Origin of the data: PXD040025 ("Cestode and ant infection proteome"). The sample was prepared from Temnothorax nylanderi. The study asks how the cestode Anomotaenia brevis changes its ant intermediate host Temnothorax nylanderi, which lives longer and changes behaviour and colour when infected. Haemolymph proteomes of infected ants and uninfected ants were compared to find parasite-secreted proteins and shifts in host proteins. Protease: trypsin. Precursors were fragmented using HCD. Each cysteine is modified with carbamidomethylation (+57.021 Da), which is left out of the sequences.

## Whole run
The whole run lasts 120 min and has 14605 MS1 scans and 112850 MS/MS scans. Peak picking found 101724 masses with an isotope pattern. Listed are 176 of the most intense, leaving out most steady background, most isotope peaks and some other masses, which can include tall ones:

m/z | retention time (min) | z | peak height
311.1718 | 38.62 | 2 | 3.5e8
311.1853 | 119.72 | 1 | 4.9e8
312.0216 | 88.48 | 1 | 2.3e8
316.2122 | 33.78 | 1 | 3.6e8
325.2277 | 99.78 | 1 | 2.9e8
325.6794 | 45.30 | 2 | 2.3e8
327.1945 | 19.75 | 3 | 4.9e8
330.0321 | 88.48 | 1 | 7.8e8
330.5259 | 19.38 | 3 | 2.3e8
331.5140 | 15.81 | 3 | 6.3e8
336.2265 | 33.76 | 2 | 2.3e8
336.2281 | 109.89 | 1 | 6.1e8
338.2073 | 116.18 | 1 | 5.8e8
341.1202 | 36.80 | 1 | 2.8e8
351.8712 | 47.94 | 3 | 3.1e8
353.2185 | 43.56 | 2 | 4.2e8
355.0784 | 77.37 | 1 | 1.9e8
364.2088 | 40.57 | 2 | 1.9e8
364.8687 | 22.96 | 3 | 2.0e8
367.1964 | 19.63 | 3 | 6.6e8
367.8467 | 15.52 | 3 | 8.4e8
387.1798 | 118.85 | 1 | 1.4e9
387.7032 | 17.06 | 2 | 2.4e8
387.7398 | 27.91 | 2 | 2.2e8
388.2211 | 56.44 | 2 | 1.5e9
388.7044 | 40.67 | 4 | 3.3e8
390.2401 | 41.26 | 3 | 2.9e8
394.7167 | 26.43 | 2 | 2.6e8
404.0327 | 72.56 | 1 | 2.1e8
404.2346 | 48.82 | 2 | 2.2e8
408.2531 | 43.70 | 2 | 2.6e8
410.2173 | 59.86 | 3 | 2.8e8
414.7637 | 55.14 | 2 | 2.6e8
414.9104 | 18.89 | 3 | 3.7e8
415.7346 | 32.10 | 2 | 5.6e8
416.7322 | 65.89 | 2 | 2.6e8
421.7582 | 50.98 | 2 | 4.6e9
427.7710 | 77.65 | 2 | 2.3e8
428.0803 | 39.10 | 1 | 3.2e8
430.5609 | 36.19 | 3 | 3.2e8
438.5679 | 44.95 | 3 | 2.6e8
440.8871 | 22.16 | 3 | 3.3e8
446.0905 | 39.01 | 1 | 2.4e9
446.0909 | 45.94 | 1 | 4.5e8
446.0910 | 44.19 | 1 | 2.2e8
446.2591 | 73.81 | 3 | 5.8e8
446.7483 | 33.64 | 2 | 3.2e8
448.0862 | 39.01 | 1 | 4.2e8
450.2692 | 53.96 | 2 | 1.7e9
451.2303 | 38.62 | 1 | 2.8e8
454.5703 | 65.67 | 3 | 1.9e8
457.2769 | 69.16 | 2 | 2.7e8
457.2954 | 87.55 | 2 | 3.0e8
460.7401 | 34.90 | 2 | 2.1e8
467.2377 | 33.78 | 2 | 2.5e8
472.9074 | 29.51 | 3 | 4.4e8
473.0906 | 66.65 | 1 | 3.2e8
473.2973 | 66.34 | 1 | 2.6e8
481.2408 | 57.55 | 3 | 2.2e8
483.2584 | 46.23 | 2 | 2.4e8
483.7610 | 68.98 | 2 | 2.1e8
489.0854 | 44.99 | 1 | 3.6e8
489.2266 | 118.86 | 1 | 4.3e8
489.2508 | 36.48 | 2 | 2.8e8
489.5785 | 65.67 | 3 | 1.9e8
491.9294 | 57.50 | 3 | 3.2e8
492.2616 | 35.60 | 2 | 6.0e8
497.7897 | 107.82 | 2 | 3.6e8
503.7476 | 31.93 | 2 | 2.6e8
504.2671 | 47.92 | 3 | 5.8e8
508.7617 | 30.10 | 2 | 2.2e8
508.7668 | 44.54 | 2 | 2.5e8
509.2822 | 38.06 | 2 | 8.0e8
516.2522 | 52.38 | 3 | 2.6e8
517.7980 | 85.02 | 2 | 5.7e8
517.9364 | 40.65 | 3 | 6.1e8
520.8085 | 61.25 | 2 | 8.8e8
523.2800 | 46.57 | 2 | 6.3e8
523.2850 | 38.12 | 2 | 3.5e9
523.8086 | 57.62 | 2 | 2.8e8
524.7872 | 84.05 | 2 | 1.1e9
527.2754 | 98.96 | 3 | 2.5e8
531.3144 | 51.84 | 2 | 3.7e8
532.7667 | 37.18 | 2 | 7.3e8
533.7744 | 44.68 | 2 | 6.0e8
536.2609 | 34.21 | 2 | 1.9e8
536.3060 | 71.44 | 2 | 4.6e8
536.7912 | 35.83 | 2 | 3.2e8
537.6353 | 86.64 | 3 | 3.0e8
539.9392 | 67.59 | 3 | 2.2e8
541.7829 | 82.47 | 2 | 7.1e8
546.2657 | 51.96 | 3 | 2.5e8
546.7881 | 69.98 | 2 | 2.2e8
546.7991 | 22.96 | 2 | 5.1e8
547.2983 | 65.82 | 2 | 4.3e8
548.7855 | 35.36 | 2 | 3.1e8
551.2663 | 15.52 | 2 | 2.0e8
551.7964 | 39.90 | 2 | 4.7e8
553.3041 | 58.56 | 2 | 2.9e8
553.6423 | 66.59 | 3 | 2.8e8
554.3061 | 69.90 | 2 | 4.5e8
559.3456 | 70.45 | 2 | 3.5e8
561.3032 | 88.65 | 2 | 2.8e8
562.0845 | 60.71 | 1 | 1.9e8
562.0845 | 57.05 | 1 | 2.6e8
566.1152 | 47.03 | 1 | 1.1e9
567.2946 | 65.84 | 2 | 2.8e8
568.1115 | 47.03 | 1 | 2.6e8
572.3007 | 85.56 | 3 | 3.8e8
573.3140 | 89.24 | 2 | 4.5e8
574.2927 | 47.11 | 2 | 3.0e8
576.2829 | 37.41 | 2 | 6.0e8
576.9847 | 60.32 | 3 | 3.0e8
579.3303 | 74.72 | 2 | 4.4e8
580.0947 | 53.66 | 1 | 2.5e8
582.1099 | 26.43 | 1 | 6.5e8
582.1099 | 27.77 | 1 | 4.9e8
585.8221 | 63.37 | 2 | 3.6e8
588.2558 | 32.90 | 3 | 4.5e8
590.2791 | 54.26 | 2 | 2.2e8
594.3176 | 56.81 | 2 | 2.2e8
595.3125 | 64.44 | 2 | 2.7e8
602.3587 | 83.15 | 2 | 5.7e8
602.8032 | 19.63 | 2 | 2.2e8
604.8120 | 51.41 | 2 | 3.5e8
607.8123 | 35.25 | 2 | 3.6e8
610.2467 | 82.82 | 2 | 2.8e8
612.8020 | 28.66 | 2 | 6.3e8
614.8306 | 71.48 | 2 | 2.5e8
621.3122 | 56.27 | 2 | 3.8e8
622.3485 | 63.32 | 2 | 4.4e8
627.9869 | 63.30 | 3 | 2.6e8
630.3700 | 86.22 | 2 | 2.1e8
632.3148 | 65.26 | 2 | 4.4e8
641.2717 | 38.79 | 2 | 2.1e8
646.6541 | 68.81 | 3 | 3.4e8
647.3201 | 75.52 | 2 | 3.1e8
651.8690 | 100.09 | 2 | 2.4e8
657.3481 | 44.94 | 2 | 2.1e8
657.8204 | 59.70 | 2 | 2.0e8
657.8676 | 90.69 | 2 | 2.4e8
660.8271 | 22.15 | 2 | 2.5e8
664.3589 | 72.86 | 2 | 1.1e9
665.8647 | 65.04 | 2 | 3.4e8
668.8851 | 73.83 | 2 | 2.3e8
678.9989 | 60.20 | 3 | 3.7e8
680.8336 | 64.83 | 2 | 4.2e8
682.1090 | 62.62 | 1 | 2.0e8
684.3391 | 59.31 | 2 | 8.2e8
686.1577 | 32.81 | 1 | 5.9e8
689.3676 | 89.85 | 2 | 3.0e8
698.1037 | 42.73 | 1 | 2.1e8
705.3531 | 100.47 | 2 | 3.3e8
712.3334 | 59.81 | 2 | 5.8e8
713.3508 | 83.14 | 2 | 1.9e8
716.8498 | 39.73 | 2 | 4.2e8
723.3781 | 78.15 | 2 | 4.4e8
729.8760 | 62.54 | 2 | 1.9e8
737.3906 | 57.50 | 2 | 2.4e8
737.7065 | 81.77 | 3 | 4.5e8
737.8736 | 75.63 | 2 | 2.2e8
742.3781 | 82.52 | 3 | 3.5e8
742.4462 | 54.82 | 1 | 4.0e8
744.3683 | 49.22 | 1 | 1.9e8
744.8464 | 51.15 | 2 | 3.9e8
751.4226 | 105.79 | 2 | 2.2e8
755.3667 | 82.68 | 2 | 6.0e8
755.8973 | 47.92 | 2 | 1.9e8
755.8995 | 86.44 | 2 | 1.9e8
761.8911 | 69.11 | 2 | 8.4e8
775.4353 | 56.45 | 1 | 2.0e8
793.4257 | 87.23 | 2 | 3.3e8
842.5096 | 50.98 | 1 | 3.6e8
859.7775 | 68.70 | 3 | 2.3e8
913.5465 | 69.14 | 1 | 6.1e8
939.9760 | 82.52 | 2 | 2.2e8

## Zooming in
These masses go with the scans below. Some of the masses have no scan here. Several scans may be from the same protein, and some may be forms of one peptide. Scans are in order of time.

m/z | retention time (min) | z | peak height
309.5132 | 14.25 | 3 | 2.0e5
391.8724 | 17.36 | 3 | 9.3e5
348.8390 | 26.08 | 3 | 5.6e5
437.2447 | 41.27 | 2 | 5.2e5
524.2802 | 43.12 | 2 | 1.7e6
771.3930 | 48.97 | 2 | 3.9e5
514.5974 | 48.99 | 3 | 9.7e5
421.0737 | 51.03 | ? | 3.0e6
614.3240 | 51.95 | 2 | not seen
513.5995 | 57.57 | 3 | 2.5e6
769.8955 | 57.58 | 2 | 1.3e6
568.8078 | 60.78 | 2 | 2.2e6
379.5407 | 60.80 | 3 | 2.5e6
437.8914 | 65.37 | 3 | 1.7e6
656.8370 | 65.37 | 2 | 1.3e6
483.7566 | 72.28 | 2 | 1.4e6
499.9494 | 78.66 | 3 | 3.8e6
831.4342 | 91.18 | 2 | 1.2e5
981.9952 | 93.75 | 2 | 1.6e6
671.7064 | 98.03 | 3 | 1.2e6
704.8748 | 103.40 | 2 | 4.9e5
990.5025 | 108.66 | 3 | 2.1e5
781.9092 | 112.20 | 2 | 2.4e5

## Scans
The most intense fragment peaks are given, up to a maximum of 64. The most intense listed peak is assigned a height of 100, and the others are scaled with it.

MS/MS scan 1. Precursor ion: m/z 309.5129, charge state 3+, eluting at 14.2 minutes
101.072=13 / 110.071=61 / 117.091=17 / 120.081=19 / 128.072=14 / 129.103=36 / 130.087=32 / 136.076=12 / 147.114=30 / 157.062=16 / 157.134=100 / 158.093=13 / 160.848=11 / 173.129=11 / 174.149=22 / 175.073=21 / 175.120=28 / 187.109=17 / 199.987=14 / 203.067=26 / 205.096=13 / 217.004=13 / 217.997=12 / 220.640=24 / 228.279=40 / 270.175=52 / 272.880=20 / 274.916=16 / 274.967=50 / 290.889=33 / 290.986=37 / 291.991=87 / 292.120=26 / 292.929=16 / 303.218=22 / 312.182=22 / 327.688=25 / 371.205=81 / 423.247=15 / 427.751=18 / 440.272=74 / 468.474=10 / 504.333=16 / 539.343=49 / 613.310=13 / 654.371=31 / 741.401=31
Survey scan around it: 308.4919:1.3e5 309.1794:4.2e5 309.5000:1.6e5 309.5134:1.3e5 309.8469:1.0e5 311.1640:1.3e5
Best match: ALSDVHRK with an M+1 precursor
How sure: near certain
Assignments:
- 110.071: imm(H)
- 129.103: y1-H2O
- 130.087: y1-NH3
- 147.114: y1
- 157.134: a2
- 175.073: int. SD-CO
- 203.067: int. SD
- 220.640: y3^2
- 270.175: y4^2
- 303.218: y2
- 327.688: y5^2
- 371.205: y6^2
- 423.247: y3-NH3
- 427.751: y7^2
- 440.272: y3
- 539.343: y4
- 654.371: y5
- 741.401: y6

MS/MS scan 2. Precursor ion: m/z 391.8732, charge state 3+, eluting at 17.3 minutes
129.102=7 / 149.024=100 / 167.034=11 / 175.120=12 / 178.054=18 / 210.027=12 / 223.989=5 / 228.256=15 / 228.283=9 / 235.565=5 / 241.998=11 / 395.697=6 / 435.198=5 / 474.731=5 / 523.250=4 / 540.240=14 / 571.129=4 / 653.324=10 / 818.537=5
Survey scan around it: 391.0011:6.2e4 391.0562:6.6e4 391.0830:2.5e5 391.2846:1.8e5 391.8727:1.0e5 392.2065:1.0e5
Best match: KPGTHLYSDR
How sure: near certain
Assignments:
- 175.120: y1
- 395.697: y6^2
- 474.731: y8^2
- 523.250: y9^2
- 540.240: y4
- 653.324: y5

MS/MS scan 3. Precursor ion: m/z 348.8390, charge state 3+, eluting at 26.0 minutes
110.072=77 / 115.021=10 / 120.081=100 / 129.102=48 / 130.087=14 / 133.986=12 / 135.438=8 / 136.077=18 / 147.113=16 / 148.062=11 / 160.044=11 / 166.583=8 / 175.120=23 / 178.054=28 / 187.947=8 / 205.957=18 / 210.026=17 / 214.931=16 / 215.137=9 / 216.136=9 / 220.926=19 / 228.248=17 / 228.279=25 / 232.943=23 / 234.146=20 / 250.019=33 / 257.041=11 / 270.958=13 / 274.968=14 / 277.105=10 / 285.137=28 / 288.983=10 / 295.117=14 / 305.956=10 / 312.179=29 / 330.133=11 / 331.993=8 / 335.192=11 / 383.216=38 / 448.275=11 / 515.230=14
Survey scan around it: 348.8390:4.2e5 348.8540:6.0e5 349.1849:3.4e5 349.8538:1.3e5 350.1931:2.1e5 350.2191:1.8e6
Best match: HFTEFAHR
How sure: toss-up
Assignments:
- 110.072: imm(H)
- 120.081: imm(F)
- 175.120: y1
- 285.137: b2
- 312.179: y2
- 383.216: y3
- 515.230: b4

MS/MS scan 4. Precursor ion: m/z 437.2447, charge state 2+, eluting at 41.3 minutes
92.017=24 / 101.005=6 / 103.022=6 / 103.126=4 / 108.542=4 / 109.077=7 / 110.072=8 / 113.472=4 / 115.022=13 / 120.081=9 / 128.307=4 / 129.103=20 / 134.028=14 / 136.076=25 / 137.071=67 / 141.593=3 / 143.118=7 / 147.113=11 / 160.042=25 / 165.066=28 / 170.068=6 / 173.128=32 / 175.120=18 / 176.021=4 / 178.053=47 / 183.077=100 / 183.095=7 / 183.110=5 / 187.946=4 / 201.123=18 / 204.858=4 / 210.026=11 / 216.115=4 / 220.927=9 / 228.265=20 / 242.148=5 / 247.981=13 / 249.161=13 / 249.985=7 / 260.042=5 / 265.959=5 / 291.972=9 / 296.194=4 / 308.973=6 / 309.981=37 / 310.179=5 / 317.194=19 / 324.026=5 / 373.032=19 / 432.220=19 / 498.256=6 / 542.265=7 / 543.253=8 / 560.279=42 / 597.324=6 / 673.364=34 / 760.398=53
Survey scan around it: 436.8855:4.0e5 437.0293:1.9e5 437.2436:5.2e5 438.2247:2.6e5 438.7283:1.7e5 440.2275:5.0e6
Best match: ISIQDAAR
How sure: near certain
Assignments:
- 173.128: a2
- 175.120: y1
- 183.110: b2-H2O
- 201.123: b2
- 296.194: b3-H2O
- 317.194: y3
- 432.220: y4
- 542.265: y5-H2O
- 543.253: y5-NH3
- 560.279: y5
- 673.364: y6
- 760.398: y7

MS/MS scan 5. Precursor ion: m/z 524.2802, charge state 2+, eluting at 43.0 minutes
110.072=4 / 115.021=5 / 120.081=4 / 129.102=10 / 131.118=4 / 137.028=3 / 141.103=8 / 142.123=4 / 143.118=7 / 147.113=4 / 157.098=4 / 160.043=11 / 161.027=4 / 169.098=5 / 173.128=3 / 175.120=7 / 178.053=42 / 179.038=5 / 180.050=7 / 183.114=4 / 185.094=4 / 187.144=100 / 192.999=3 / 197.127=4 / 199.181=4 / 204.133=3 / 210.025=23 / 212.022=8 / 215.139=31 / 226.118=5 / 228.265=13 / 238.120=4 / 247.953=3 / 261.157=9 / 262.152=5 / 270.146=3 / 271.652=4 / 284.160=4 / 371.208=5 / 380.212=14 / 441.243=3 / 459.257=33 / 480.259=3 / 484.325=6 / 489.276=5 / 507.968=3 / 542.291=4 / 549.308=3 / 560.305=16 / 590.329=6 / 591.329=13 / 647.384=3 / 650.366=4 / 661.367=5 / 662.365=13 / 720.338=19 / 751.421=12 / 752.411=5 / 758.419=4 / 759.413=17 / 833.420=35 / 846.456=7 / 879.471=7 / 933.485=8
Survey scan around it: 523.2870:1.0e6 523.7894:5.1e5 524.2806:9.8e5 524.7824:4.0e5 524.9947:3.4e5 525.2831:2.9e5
Best match: TILCTPTGGK
How sure: near certain
Assignments:
- 129.102: y1-H2O
- 147.113: y1
- 187.144: a2
- 197.127: b2-H2O
- 204.133: y2
- 215.139: b2
- 261.157: y3
- 271.652: y6-H2O^2
- 441.243: y5-H2O
- 459.257: y5
- 542.291: y6-H2O
- 560.305: y6
- 720.338: y7
- 833.420: y8
Likely co-fragmented peptide: LSSPATLNSR (2+, m/z 523.29): y1 175.120, y2 262.152, y4 489.276, y5 590.329, y6 661.367, y7 758.419

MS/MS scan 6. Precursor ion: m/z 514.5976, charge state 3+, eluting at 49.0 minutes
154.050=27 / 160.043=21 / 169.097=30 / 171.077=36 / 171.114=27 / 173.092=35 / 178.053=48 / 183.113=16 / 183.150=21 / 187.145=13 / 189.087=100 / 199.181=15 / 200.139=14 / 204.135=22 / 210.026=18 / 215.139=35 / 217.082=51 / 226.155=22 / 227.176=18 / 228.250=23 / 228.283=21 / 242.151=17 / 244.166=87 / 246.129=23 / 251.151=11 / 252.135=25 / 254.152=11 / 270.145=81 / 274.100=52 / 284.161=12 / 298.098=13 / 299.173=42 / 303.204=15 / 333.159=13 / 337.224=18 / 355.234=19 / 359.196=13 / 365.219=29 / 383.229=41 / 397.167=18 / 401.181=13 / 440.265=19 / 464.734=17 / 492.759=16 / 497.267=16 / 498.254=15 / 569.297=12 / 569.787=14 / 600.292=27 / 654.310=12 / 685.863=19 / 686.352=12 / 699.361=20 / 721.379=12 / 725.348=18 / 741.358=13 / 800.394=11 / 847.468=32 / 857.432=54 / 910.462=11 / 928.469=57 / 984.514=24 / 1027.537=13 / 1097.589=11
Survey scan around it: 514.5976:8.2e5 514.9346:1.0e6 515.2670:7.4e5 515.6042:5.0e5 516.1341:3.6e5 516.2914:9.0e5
Best match: SEGLQVAGTVCHVGK
How sure: near certain
Assignments:
- 189.087: a2
- 204.135: y2
- 217.082: b2
- 274.100: b3
- 299.173: int. GLQ
- 303.204: y3
- 397.167: int. VCH
- 440.265: y4
- 464.734: y9^2
- 569.297: y11-H2O^2
- 569.787: y11-NH3^2
- 600.292: y5
- 699.361: y6
- 725.348: b8-NH3
- 800.394: y7
- 857.432: y8
- 910.462: y9-H2O
- 928.469: y9
- 1027.537: y10

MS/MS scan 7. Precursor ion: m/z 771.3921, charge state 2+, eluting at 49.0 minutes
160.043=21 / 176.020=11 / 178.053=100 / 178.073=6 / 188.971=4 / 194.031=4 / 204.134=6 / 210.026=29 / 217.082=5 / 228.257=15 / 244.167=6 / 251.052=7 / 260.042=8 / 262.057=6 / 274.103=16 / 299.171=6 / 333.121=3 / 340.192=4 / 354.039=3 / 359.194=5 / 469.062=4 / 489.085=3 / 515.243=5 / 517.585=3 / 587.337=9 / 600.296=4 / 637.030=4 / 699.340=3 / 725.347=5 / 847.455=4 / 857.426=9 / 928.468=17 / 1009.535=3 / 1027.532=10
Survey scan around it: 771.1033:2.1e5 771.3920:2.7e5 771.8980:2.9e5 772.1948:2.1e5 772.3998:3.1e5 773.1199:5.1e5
Same neutral mass as scan 6, at another charge and at about the same time. The peaks in common include scan 6's b2, b3, y2, y5, y8, y9 and y10.
Best match: SEGLQVAGTVCHVGK
How sure: near certain
Assignments:
- 204.134: y2
- 217.082: b2
- 274.103: b3
- 299.171: int. GLQ
- 515.243: b5
- 600.296: y5
- 725.347: b8-NH3
- 857.426: y8
- 928.468: y9
- 1009.535: y10-H2O
- 1027.532: y10

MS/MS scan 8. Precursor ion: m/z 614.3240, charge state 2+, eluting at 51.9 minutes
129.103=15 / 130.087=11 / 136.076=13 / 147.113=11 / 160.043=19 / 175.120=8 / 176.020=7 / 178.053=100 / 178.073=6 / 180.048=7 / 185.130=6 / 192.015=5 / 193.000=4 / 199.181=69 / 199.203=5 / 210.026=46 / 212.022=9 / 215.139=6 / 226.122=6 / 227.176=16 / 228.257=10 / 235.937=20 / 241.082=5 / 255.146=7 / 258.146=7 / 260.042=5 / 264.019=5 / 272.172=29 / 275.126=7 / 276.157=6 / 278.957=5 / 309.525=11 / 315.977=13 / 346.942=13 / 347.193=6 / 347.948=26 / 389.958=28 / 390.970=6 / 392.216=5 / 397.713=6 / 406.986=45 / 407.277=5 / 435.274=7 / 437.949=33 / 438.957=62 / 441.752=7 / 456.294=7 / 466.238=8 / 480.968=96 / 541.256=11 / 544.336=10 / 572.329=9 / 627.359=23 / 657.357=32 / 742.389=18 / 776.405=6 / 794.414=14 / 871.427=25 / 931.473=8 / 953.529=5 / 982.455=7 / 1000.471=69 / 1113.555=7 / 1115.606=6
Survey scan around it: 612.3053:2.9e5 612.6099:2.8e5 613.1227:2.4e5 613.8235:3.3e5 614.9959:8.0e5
Best match: LIEEDGNAIPR with an M+1 precursor
How sure: near certain
Assignments:
- 175.120: y1
- 199.181: a2
- 227.176: b2
- 255.146: y2-NH3
- 272.172: y2
- 456.294: y4
- 627.359: y6
- 742.389: y7
- 871.427: y8
- 982.455: y9-H2O
- 1000.471: y9
- 1113.555: y10

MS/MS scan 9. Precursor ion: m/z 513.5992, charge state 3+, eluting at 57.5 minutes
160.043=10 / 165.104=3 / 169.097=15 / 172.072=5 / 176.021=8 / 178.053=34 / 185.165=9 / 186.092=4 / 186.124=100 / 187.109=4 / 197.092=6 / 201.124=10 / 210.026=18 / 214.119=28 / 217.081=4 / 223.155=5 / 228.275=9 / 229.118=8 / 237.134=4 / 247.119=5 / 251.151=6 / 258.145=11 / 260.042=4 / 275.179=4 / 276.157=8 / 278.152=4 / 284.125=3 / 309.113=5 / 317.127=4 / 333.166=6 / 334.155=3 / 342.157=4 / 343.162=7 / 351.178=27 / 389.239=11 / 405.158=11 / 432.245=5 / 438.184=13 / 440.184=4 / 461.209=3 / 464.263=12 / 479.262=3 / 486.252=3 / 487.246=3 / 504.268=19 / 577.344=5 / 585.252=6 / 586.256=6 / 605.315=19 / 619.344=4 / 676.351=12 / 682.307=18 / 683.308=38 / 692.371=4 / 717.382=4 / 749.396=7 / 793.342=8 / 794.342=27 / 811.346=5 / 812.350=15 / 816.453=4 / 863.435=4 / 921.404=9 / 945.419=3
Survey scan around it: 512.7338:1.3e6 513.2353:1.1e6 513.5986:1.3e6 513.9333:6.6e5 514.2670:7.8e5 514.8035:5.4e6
Best match: NVHILDGNATDLEK
How sure: near certain
Assignments:
- 172.072: int. GN
- 186.124: a2
- 197.092: b2-NH3
- 201.124: int. LD-CO
- 214.119: b2
- 217.081: int. TD
- 223.155: int. HI-CO
- 229.118: int. LD
- 237.134: int. VH
- 251.151: int. HI
- 258.145: y2-H2O
- 276.157: y2
- 333.166: b3-H2O
- 334.155: b3-NH3
- 351.178: b3
- 389.239: y3
- 464.263: b4
- 479.262: int. HILD
- 486.252: y4-H2O
- 487.246: y4-NH3
- 504.268: y4
- 577.344: b5
- 605.315: y5
- 676.351: y6
- 692.371: b6
- 749.396: b7
- 863.435: b8
- 945.419: y9-NH3

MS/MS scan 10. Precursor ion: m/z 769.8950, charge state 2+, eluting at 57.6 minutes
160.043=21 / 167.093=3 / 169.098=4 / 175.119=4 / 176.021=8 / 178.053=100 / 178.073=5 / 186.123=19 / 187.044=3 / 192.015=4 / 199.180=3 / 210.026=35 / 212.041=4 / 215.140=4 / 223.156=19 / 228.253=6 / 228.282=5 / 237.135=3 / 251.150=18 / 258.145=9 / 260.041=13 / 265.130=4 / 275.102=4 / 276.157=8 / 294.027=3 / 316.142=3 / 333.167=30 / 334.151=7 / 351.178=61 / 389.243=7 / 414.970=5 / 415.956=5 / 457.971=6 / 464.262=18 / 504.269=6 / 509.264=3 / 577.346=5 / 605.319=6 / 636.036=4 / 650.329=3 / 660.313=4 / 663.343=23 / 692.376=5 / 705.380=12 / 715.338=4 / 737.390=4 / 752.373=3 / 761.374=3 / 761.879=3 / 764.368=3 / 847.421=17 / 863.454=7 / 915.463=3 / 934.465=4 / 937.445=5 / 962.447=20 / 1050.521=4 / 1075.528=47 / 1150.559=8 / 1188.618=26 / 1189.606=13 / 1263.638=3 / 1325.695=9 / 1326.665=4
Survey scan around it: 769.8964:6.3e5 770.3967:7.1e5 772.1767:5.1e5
The same neutral mass as scan 9, in a different charge state and at about the same time. Recurring here: that scan's b4, b5, b6, b8, y2, y3, y4 and y5.
Best match: NVHILDGNATDLEK
How sure: near certain
Assignments:
- 186.123: a2
- 223.156: int. HI-CO
- 237.135: int. VH
- 251.150: int. HI
- 258.145: y2-H2O
- 276.157: y2
- 333.167: b3-H2O
- 334.151: b3-NH3
- 351.178: b3
- 389.243: y3
- 464.262: b4
- 504.269: y4
- 509.264: b10-H2O^2
- 577.346: b5
- 605.319: y5
- 663.343: y12^2
- 692.376: b6
- 847.421: y8
- 863.454: b8
- 962.447: y9
- 1075.528: y10
- 1150.559: b11
- 1188.618: y11
- 1263.638: b12
- 1325.695: y12

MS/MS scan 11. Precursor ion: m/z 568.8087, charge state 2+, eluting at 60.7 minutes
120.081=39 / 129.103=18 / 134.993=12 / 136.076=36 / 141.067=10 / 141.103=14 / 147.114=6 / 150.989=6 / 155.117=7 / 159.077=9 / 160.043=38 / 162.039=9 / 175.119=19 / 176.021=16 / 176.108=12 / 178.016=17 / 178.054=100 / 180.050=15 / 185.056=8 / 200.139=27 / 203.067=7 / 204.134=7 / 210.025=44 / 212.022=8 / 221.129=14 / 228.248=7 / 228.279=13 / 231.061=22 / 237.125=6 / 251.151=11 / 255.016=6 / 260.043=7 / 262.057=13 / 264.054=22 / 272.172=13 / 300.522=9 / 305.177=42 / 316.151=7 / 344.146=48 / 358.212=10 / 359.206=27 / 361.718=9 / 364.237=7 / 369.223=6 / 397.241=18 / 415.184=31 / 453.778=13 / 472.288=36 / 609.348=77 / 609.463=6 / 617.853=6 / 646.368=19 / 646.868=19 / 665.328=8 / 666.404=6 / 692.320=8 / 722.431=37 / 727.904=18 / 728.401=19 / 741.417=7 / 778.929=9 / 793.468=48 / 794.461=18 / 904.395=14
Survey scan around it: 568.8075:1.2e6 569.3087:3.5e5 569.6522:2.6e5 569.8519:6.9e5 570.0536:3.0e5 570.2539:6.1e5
Best match: DDIAIHLSPR
How sure: near certain
Assignments:
- 175.119: y1
- 203.067: a2
- 231.061: b2
- 272.172: y2
- 305.177: y5^2
- 316.151: a3
- 344.146: b3
- 359.206: y3
- 361.718: y6^2
- 364.237: int. IHL
- 397.241: y7^2
- 415.184: b4
- 453.778: y8^2
- 472.288: y4
- 609.348: y5
- 665.328: b6
- 722.431: y6
- 793.468: y7

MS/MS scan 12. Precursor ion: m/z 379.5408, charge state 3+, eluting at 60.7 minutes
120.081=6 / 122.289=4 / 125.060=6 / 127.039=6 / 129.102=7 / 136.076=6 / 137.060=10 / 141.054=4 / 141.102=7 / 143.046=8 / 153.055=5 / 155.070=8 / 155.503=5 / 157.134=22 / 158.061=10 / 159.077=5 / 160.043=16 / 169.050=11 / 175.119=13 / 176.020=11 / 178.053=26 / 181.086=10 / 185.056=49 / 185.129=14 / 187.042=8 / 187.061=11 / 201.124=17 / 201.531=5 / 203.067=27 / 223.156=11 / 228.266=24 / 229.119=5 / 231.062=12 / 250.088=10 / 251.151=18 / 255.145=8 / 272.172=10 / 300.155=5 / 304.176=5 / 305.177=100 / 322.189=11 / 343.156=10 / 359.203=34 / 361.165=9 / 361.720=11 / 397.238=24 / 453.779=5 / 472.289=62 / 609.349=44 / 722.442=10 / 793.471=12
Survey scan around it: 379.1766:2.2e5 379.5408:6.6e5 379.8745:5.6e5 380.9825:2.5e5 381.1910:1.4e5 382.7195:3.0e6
Same neutral mass as scan 11, at another charge and at about the same time. The peaks in common include that scan's y3, y4, y5, y5^2, y6^2, y7, y7^2 and y8^2.
Best match: DDIAIHLSPR
How sure: near certain
Assignments:
- 157.134: int. IA-CO
- 175.119: y1
- 185.129: int. IA
- 201.124: int. LS
- 203.067: a2
- 223.156: int. IH-CO
- 229.119: int. DI
- 231.062: b2
- 251.151: int. IH
- 255.145: y2-NH3
- 272.172: y2
- 300.155: int. DIA
- 305.177: y5^2
- 322.189: int. AIH
- 359.203: y3
- 361.720: y6^2
- 397.238: y7^2
- 453.779: y8^2
- 472.289: y4
- 609.349: y5
- 793.471: y7

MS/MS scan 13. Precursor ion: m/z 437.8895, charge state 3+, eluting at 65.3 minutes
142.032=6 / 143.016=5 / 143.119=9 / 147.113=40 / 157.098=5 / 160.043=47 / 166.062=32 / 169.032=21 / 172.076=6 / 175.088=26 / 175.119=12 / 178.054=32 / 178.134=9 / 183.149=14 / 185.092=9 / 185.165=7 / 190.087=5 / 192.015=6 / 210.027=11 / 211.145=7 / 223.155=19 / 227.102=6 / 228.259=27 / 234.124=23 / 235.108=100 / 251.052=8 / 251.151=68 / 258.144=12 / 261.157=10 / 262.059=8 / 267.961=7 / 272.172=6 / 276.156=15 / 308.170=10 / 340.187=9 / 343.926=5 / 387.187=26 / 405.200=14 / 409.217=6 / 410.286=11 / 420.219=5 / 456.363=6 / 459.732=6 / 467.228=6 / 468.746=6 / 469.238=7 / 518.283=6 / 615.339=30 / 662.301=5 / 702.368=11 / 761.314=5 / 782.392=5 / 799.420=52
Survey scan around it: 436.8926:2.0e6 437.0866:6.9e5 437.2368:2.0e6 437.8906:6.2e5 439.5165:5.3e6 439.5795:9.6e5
Best match: DFLHPSPIEEK
How sure: near certain
Assignments:
- 147.113: y1
- 235.108: a2
- 258.144: y2-H2O
- 276.156: y2
- 308.170: y5^2
- 340.187: int. PIE
- 387.187: y3-H2O
- 405.200: y3
- 468.746: y8^2
- 518.283: y4
- 615.339: y5
- 702.368: y6
- 782.392: y7-NH3
- 799.420: y7

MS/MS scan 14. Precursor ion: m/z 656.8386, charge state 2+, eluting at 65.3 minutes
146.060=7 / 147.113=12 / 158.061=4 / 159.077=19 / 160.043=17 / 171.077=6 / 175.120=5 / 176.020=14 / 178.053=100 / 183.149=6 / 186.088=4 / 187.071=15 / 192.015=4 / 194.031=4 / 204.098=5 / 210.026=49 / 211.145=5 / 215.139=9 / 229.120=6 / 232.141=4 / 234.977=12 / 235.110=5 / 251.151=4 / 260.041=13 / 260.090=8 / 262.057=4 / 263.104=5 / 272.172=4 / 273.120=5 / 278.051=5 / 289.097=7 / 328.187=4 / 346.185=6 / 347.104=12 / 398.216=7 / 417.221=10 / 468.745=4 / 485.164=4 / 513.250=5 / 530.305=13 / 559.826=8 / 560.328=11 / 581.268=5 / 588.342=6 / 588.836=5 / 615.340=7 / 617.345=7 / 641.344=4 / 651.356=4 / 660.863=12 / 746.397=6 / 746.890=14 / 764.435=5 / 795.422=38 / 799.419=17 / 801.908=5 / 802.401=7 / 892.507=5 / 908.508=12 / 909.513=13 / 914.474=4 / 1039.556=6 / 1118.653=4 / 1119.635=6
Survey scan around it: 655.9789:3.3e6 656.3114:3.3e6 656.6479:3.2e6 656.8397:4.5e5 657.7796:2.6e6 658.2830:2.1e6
Best match: DFLHPSPIEEK with an M+1 precursor
How sure: toss-up
Assignments:
- 147.113: y1
- 235.110: a2
- 263.104: b2
- 468.745: y8^2
- 513.250: b4
- 615.340: y5
- 799.419: y7

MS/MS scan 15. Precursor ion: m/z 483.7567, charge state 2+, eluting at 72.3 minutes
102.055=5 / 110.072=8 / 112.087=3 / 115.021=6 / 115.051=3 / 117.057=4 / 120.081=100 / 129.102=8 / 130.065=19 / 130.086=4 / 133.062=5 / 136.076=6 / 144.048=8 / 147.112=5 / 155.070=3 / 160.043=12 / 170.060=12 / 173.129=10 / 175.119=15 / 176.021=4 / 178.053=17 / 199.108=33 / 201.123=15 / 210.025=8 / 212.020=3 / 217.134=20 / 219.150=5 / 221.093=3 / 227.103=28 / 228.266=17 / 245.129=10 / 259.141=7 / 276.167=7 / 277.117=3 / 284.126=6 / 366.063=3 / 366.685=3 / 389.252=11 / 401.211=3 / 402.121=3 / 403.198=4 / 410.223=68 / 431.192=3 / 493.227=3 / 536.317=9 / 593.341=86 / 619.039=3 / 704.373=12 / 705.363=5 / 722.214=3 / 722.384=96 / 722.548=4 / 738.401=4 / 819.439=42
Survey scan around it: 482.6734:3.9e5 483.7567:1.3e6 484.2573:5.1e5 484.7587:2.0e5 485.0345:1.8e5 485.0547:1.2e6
Best match: FPEGFITR
How sure: near certain
Assignments:
- 102.055: imm(E)
- 112.087: imm(R-NH3)
- 120.081: imm(F)
- 175.119: y1
- 199.108: int. PE-CO
- 217.134: a2
- 227.103: int. PE
- 245.129: b2
- 259.141: y2-NH3
- 276.167: y2
- 284.126: int. PEG
- 389.252: y3
- 403.198: a4
- 410.223: y7^2
- 431.192: b4
- 536.317: y4
- 593.341: y5
- 704.373: y6-H2O
- 705.363: y6-NH3
- 722.384: y6
- 819.439: y7

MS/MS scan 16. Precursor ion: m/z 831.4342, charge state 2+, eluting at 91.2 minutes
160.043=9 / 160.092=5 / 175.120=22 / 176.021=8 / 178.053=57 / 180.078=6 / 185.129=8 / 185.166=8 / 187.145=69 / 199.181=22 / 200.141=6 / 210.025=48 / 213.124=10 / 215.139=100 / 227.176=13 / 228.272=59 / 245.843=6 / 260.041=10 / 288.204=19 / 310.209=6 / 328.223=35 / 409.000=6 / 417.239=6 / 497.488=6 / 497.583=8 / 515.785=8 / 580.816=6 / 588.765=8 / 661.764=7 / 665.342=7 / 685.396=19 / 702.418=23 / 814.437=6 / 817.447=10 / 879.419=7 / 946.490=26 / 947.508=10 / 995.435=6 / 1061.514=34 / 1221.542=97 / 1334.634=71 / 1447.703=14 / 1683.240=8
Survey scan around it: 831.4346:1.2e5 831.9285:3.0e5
Best match: TLIICDEDATLELR
How sure: very likely
Assignments:
- 175.120: y1
- 187.145: a2
- 199.181: int. LI-CO
- 215.139: b2
- 227.176: int. LI
- 288.204: y2
- 310.209: b3-H2O
- 328.223: b3
- 417.239: y3
- 685.396: y6-NH3
- 702.418: y6
- 817.447: y7
- 946.490: y8
- 1061.514: y9
- 1221.542: y10
- 1334.634: y11
- 1447.703: y12

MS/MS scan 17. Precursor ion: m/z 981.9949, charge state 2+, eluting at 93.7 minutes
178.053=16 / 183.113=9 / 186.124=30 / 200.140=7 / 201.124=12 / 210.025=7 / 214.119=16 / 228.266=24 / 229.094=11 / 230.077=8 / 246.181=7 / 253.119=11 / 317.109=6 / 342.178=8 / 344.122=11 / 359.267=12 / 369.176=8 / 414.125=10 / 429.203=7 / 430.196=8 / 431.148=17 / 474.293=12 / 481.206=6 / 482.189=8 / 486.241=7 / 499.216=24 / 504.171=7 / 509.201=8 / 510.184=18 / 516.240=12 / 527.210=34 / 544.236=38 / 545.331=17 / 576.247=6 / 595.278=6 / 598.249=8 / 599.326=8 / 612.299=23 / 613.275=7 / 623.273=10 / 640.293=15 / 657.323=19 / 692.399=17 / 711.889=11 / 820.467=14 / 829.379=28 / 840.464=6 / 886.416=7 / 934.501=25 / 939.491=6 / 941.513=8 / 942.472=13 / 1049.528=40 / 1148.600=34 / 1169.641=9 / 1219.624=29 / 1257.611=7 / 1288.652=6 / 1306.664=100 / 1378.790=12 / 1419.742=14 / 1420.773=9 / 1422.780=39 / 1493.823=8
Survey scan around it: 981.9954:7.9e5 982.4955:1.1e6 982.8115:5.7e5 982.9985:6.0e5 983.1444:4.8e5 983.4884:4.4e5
Best match: LSDNNISAVDNGAFADLVK
How sure: near certain
Assignments:
- 183.113: b2-H2O
- 201.124: b2
- 229.094: int. NN
- 230.077: int. DN
- 246.181: y2
- 317.109: int. SDN
- 342.178: int. NNI
- 344.122: int. DNN
- 359.267: y3
- 430.196: b4
- 474.293: y4
- 516.240: a5
- 527.210: b5-NH3
- 544.236: b5
- 545.331: y5
- 640.293: b6-NH3
- 657.323: b6
- 692.399: y6
- 820.467: y8
- 934.501: y9
- 1049.528: y10
- 1148.600: y11
- 1219.624: y12
- 1288.652: y13-H2O
- 1306.664: y13
- 1419.742: y14

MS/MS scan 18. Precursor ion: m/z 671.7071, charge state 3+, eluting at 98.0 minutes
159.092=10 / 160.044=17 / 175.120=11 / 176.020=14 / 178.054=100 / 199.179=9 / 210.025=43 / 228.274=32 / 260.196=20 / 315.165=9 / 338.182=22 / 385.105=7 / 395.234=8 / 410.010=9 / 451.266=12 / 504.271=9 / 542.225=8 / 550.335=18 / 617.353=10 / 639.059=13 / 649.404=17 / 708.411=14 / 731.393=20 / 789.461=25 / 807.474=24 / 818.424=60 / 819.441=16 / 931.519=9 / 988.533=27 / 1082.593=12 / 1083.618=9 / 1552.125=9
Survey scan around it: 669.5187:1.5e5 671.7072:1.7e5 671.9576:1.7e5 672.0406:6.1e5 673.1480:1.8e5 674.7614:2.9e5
Best match: LSHIVVGTFAGLSNLEDIK
How sure: near certain
Assignments:
- 260.196: y2
- 315.165: int. LSN
- 338.182: b3
- 395.234: b8-H2O^2
- 451.266: b4
- 504.271: y4
- 550.335: b5
- 617.353: y5
- 649.404: b6
- 731.393: y6
- 789.461: b8-H2O
- 807.474: b8
- 818.424: y7
- 931.519: y8
- 988.533: y9
- 1082.593: b11

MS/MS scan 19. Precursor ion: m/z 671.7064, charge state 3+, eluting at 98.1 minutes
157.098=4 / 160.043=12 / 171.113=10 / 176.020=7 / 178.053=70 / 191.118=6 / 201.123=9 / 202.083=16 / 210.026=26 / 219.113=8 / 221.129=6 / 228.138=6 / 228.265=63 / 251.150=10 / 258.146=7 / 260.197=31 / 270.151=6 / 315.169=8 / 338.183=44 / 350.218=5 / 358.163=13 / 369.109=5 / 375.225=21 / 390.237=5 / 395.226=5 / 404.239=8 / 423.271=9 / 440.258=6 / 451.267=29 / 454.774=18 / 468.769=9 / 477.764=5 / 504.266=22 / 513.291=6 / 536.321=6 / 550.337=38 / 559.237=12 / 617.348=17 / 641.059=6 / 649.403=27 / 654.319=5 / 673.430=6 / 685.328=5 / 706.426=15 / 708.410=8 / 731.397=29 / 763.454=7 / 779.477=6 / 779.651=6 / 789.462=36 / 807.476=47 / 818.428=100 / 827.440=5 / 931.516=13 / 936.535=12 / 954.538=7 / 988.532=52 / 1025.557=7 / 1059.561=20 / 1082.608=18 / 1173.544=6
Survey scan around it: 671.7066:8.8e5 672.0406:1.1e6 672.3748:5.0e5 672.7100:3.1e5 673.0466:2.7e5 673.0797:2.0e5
Same precursor as scan 18 and at about the same time. Shared peaks include scan 18's b11, y2, y4, y5, y6, y7, y8 and y9.
Best match: LSHIVVGTFAGLSNLEDIK
How sure: near certain
Assignments:
- 157.098: int. VG
- 171.113: int. GL
- 191.118: int. FA-CO
- 201.123: b2
- 202.083: int. SN
- 219.113: int. FA
- 251.150: int. HI
- 258.146: int. VGT
- 260.197: y2
- 315.169: int. LSN
- 338.183: b3
- 350.218: int. HIV
- 358.163: int. LED
- 375.225: y3
- 404.239: b8^2
- 423.271: a4
- 451.267: b4
- 468.769: b9-H2O^2
- 504.266: y4
- 513.291: b10^2
- 550.337: b5
- 617.348: y5
- 649.403: b6
- 706.426: b7
- 731.397: y6
- 779.477: a8
- 789.462: b8-H2O
- 807.476: b8
- 818.428: y7
- 931.516: y8
- 936.535: b9-H2O
- 954.538: b9
- 988.532: y9
- 1059.561: y10
- 1082.608: b11

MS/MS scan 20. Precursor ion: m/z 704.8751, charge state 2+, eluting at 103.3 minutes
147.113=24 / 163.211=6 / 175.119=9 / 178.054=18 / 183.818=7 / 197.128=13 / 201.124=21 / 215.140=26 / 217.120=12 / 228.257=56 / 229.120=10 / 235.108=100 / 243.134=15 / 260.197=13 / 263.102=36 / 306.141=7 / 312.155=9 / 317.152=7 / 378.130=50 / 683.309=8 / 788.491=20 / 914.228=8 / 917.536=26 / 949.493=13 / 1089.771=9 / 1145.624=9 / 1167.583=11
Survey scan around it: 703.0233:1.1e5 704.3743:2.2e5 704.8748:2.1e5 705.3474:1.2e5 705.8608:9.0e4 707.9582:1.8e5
Best match: DFDLESTNLLLK with an M+1 precursor
How sure: near certain
Assignments:
- 147.113: y1
- 201.124: int. DL-CO
- 215.140: int. LE-CO
- 229.120: int. DL
- 235.108: a2
- 243.134: int. LE
- 260.197: y2
- 263.102: b2
- 378.130: b3
- 788.491: y7
- 917.536: y8
- 1145.624: y10

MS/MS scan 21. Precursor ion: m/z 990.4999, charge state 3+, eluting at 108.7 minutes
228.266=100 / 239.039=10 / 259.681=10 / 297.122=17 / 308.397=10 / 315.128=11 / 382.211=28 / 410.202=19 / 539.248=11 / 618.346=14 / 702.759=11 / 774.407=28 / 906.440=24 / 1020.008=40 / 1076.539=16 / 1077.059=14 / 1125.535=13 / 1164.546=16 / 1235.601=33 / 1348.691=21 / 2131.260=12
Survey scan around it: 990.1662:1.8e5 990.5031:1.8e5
Best match: EAGGIELFIGGIGPDGHIAFNEPGSSLASR with an M+1 precursor
How sure: very likely
Assignments:
- 297.122: b4-H2O
- 315.128: b4
- 410.202: b5-H2O
- 539.248: b6-H2O
- 774.407: y8
- 906.440: y18^2
- 1020.008: y21^2
- 1076.539: y22^2
- 1164.546: y11
- 1235.601: y12
- 1348.691: y13

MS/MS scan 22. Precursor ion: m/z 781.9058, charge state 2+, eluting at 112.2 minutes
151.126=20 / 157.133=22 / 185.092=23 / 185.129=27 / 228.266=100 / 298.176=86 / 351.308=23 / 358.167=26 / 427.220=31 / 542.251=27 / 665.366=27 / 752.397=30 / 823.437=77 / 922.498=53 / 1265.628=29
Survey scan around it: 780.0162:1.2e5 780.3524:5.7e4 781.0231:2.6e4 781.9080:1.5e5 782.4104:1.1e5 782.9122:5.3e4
Best match: (+42.01)-AALEDVVASYQNLK
How sure: near certain
Assignments:
- 157.133: int. AL-CO
- 185.092: b2
- 185.129: int. AL
- 298.176: b3
- 427.220: b4
- 542.251: b5
- 665.366: y5
- 752.397: y6
- 823.437: y7
- 922.498: y8
- 1265.628: y11

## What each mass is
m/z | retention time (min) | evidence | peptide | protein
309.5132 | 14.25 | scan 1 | ALSDVHRK with an M+1 precursor | Glucosamine-6-phosphate isomerase (A0A6J1QHJ1)
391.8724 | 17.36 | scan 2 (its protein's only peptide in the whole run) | KPGTHLYSDR | Anamorsin homolog (A0A6J1Q2B8) (rests on one peptide)
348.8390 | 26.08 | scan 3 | HFTEFAHR (uncertain) | Galectin (A0A6J1REK7), if the peptide is right
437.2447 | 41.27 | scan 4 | ISIQDAAR | 26S proteasome non-ATPase regulatory subunit 8 (A0A6J1QRX4)
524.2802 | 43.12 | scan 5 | TILCTPTGGK | 40S ribosomal protein S27 (A0A6J1R878)
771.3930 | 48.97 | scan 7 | SEGLQVAGTVCHVGK | Dehydrogenase/reductase SDR family member 4-like (A0A6J1PMR2)
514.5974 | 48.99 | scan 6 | SEGLQVAGTVCHVGK | Dehydrogenase/reductase SDR family member 4-like (A0A6J1PMR2)
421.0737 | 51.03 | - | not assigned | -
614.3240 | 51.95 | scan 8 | LIEEDGNAIPR with an M+1 precursor | Glucosamine-6-phosphate isomerase (A0A6J1QHJ1)
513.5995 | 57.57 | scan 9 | NVHILDGNATDLEK | Glucosamine-6-phosphate isomerase (A0A6J1QHJ1)
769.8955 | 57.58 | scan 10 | NVHILDGNATDLEK | Glucosamine-6-phosphate isomerase (A0A6J1QHJ1)
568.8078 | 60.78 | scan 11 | DDIAIHLSPR | Galectin (A0A6J1REK7)
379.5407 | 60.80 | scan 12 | DDIAIHLSPR | Galectin (A0A6J1REK7)
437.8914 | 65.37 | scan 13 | DFLHPSPIEEK | 40S ribosomal protein S27 (A0A6J1R878)
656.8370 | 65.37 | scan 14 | DFLHPSPIEEK with an M+1 precursor (only a guess) | 40S ribosomal protein S27 (A0A6J1R878), if the peptide is right
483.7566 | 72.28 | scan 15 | FPEGFITR | Galectin (A0A6J1REK7)
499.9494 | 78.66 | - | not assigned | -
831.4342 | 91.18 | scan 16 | TLIICDEDATLELR | Glucosamine-6-phosphate isomerase (A0A6J1QHJ1)
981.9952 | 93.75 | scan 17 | LSDNNISAVDNGAFADLVK | PH domain-containing protein (A0A4V3SBM8)
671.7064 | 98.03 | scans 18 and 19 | LSHIVVGTFAGLSNLEDIK | PH domain-containing protein (A0A4V3SBM8)
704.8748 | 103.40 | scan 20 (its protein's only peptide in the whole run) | DFDLESTNLLLK with an M+1 precursor | Anamorsin homolog (A0A6J1Q2B8) (rests on one peptide)
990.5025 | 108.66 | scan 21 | EAGGIELFIGGIGPDGHIAFNEPGSSLASR with an M+1 precursor | Glucosamine-6-phosphate isomerase (A0A6J1QHJ1)
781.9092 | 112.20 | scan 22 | (+42.01)-AALEDVVASYQNLK | 26S proteasome non-ATPase regulatory subunit 8 (A0A6J1QRX4)

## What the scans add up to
- Scans 1, 8, 9, 10, 16 and 21: 5 peptides of Glucosamine-6-phosphate isomerase (LOC112461027, A0A6J1QHJ1, Temnothorax curvispinosus). These scans cover residues 103-116, 127-156, 235-248 and 257-275 of its 281 residues.
- Scans 2 and 20: 2 peptides of Anamorsin homolog (LOC112456650, A0A6J1Q2B8, Temnothorax curvispinosus). These scans cover residues 109-118 and 136-147 of its 289 residues.
- Scans 4 and 22: 2 peptides of 26S proteasome non-ATPase regulatory subunit 8 (LOC112463213, A0A6J1QRX4, Temnothorax curvispinosus). These scans cover residues 2-15 and 198-205 of its 266 residues.
- Scans 5 and 13: 2 peptides of 40S ribosomal protein S27 (LOC112467030, A0A6J1R878, Temnothorax curvispinosus). These scans cover residues 6-16 and 61-70 of its 85 residues. Scan 14 may belong here too.
- Scans 11, 12 and 15: 2 peptides of Galectin (LOC112468313, A0A6J1REK7, Temnothorax curvispinosus). These scans cover residues 54-71 of its 476 residues. Scan 3 may belong here too.
- Scans 17, 18 and 19: 2 peptides of PH domain-containing protein (DBV15_03486, A0A4V3SBM8, Temnothorax longispinosus). These scans cover residues 591-609 and 1951-1969 of its 2334 residues.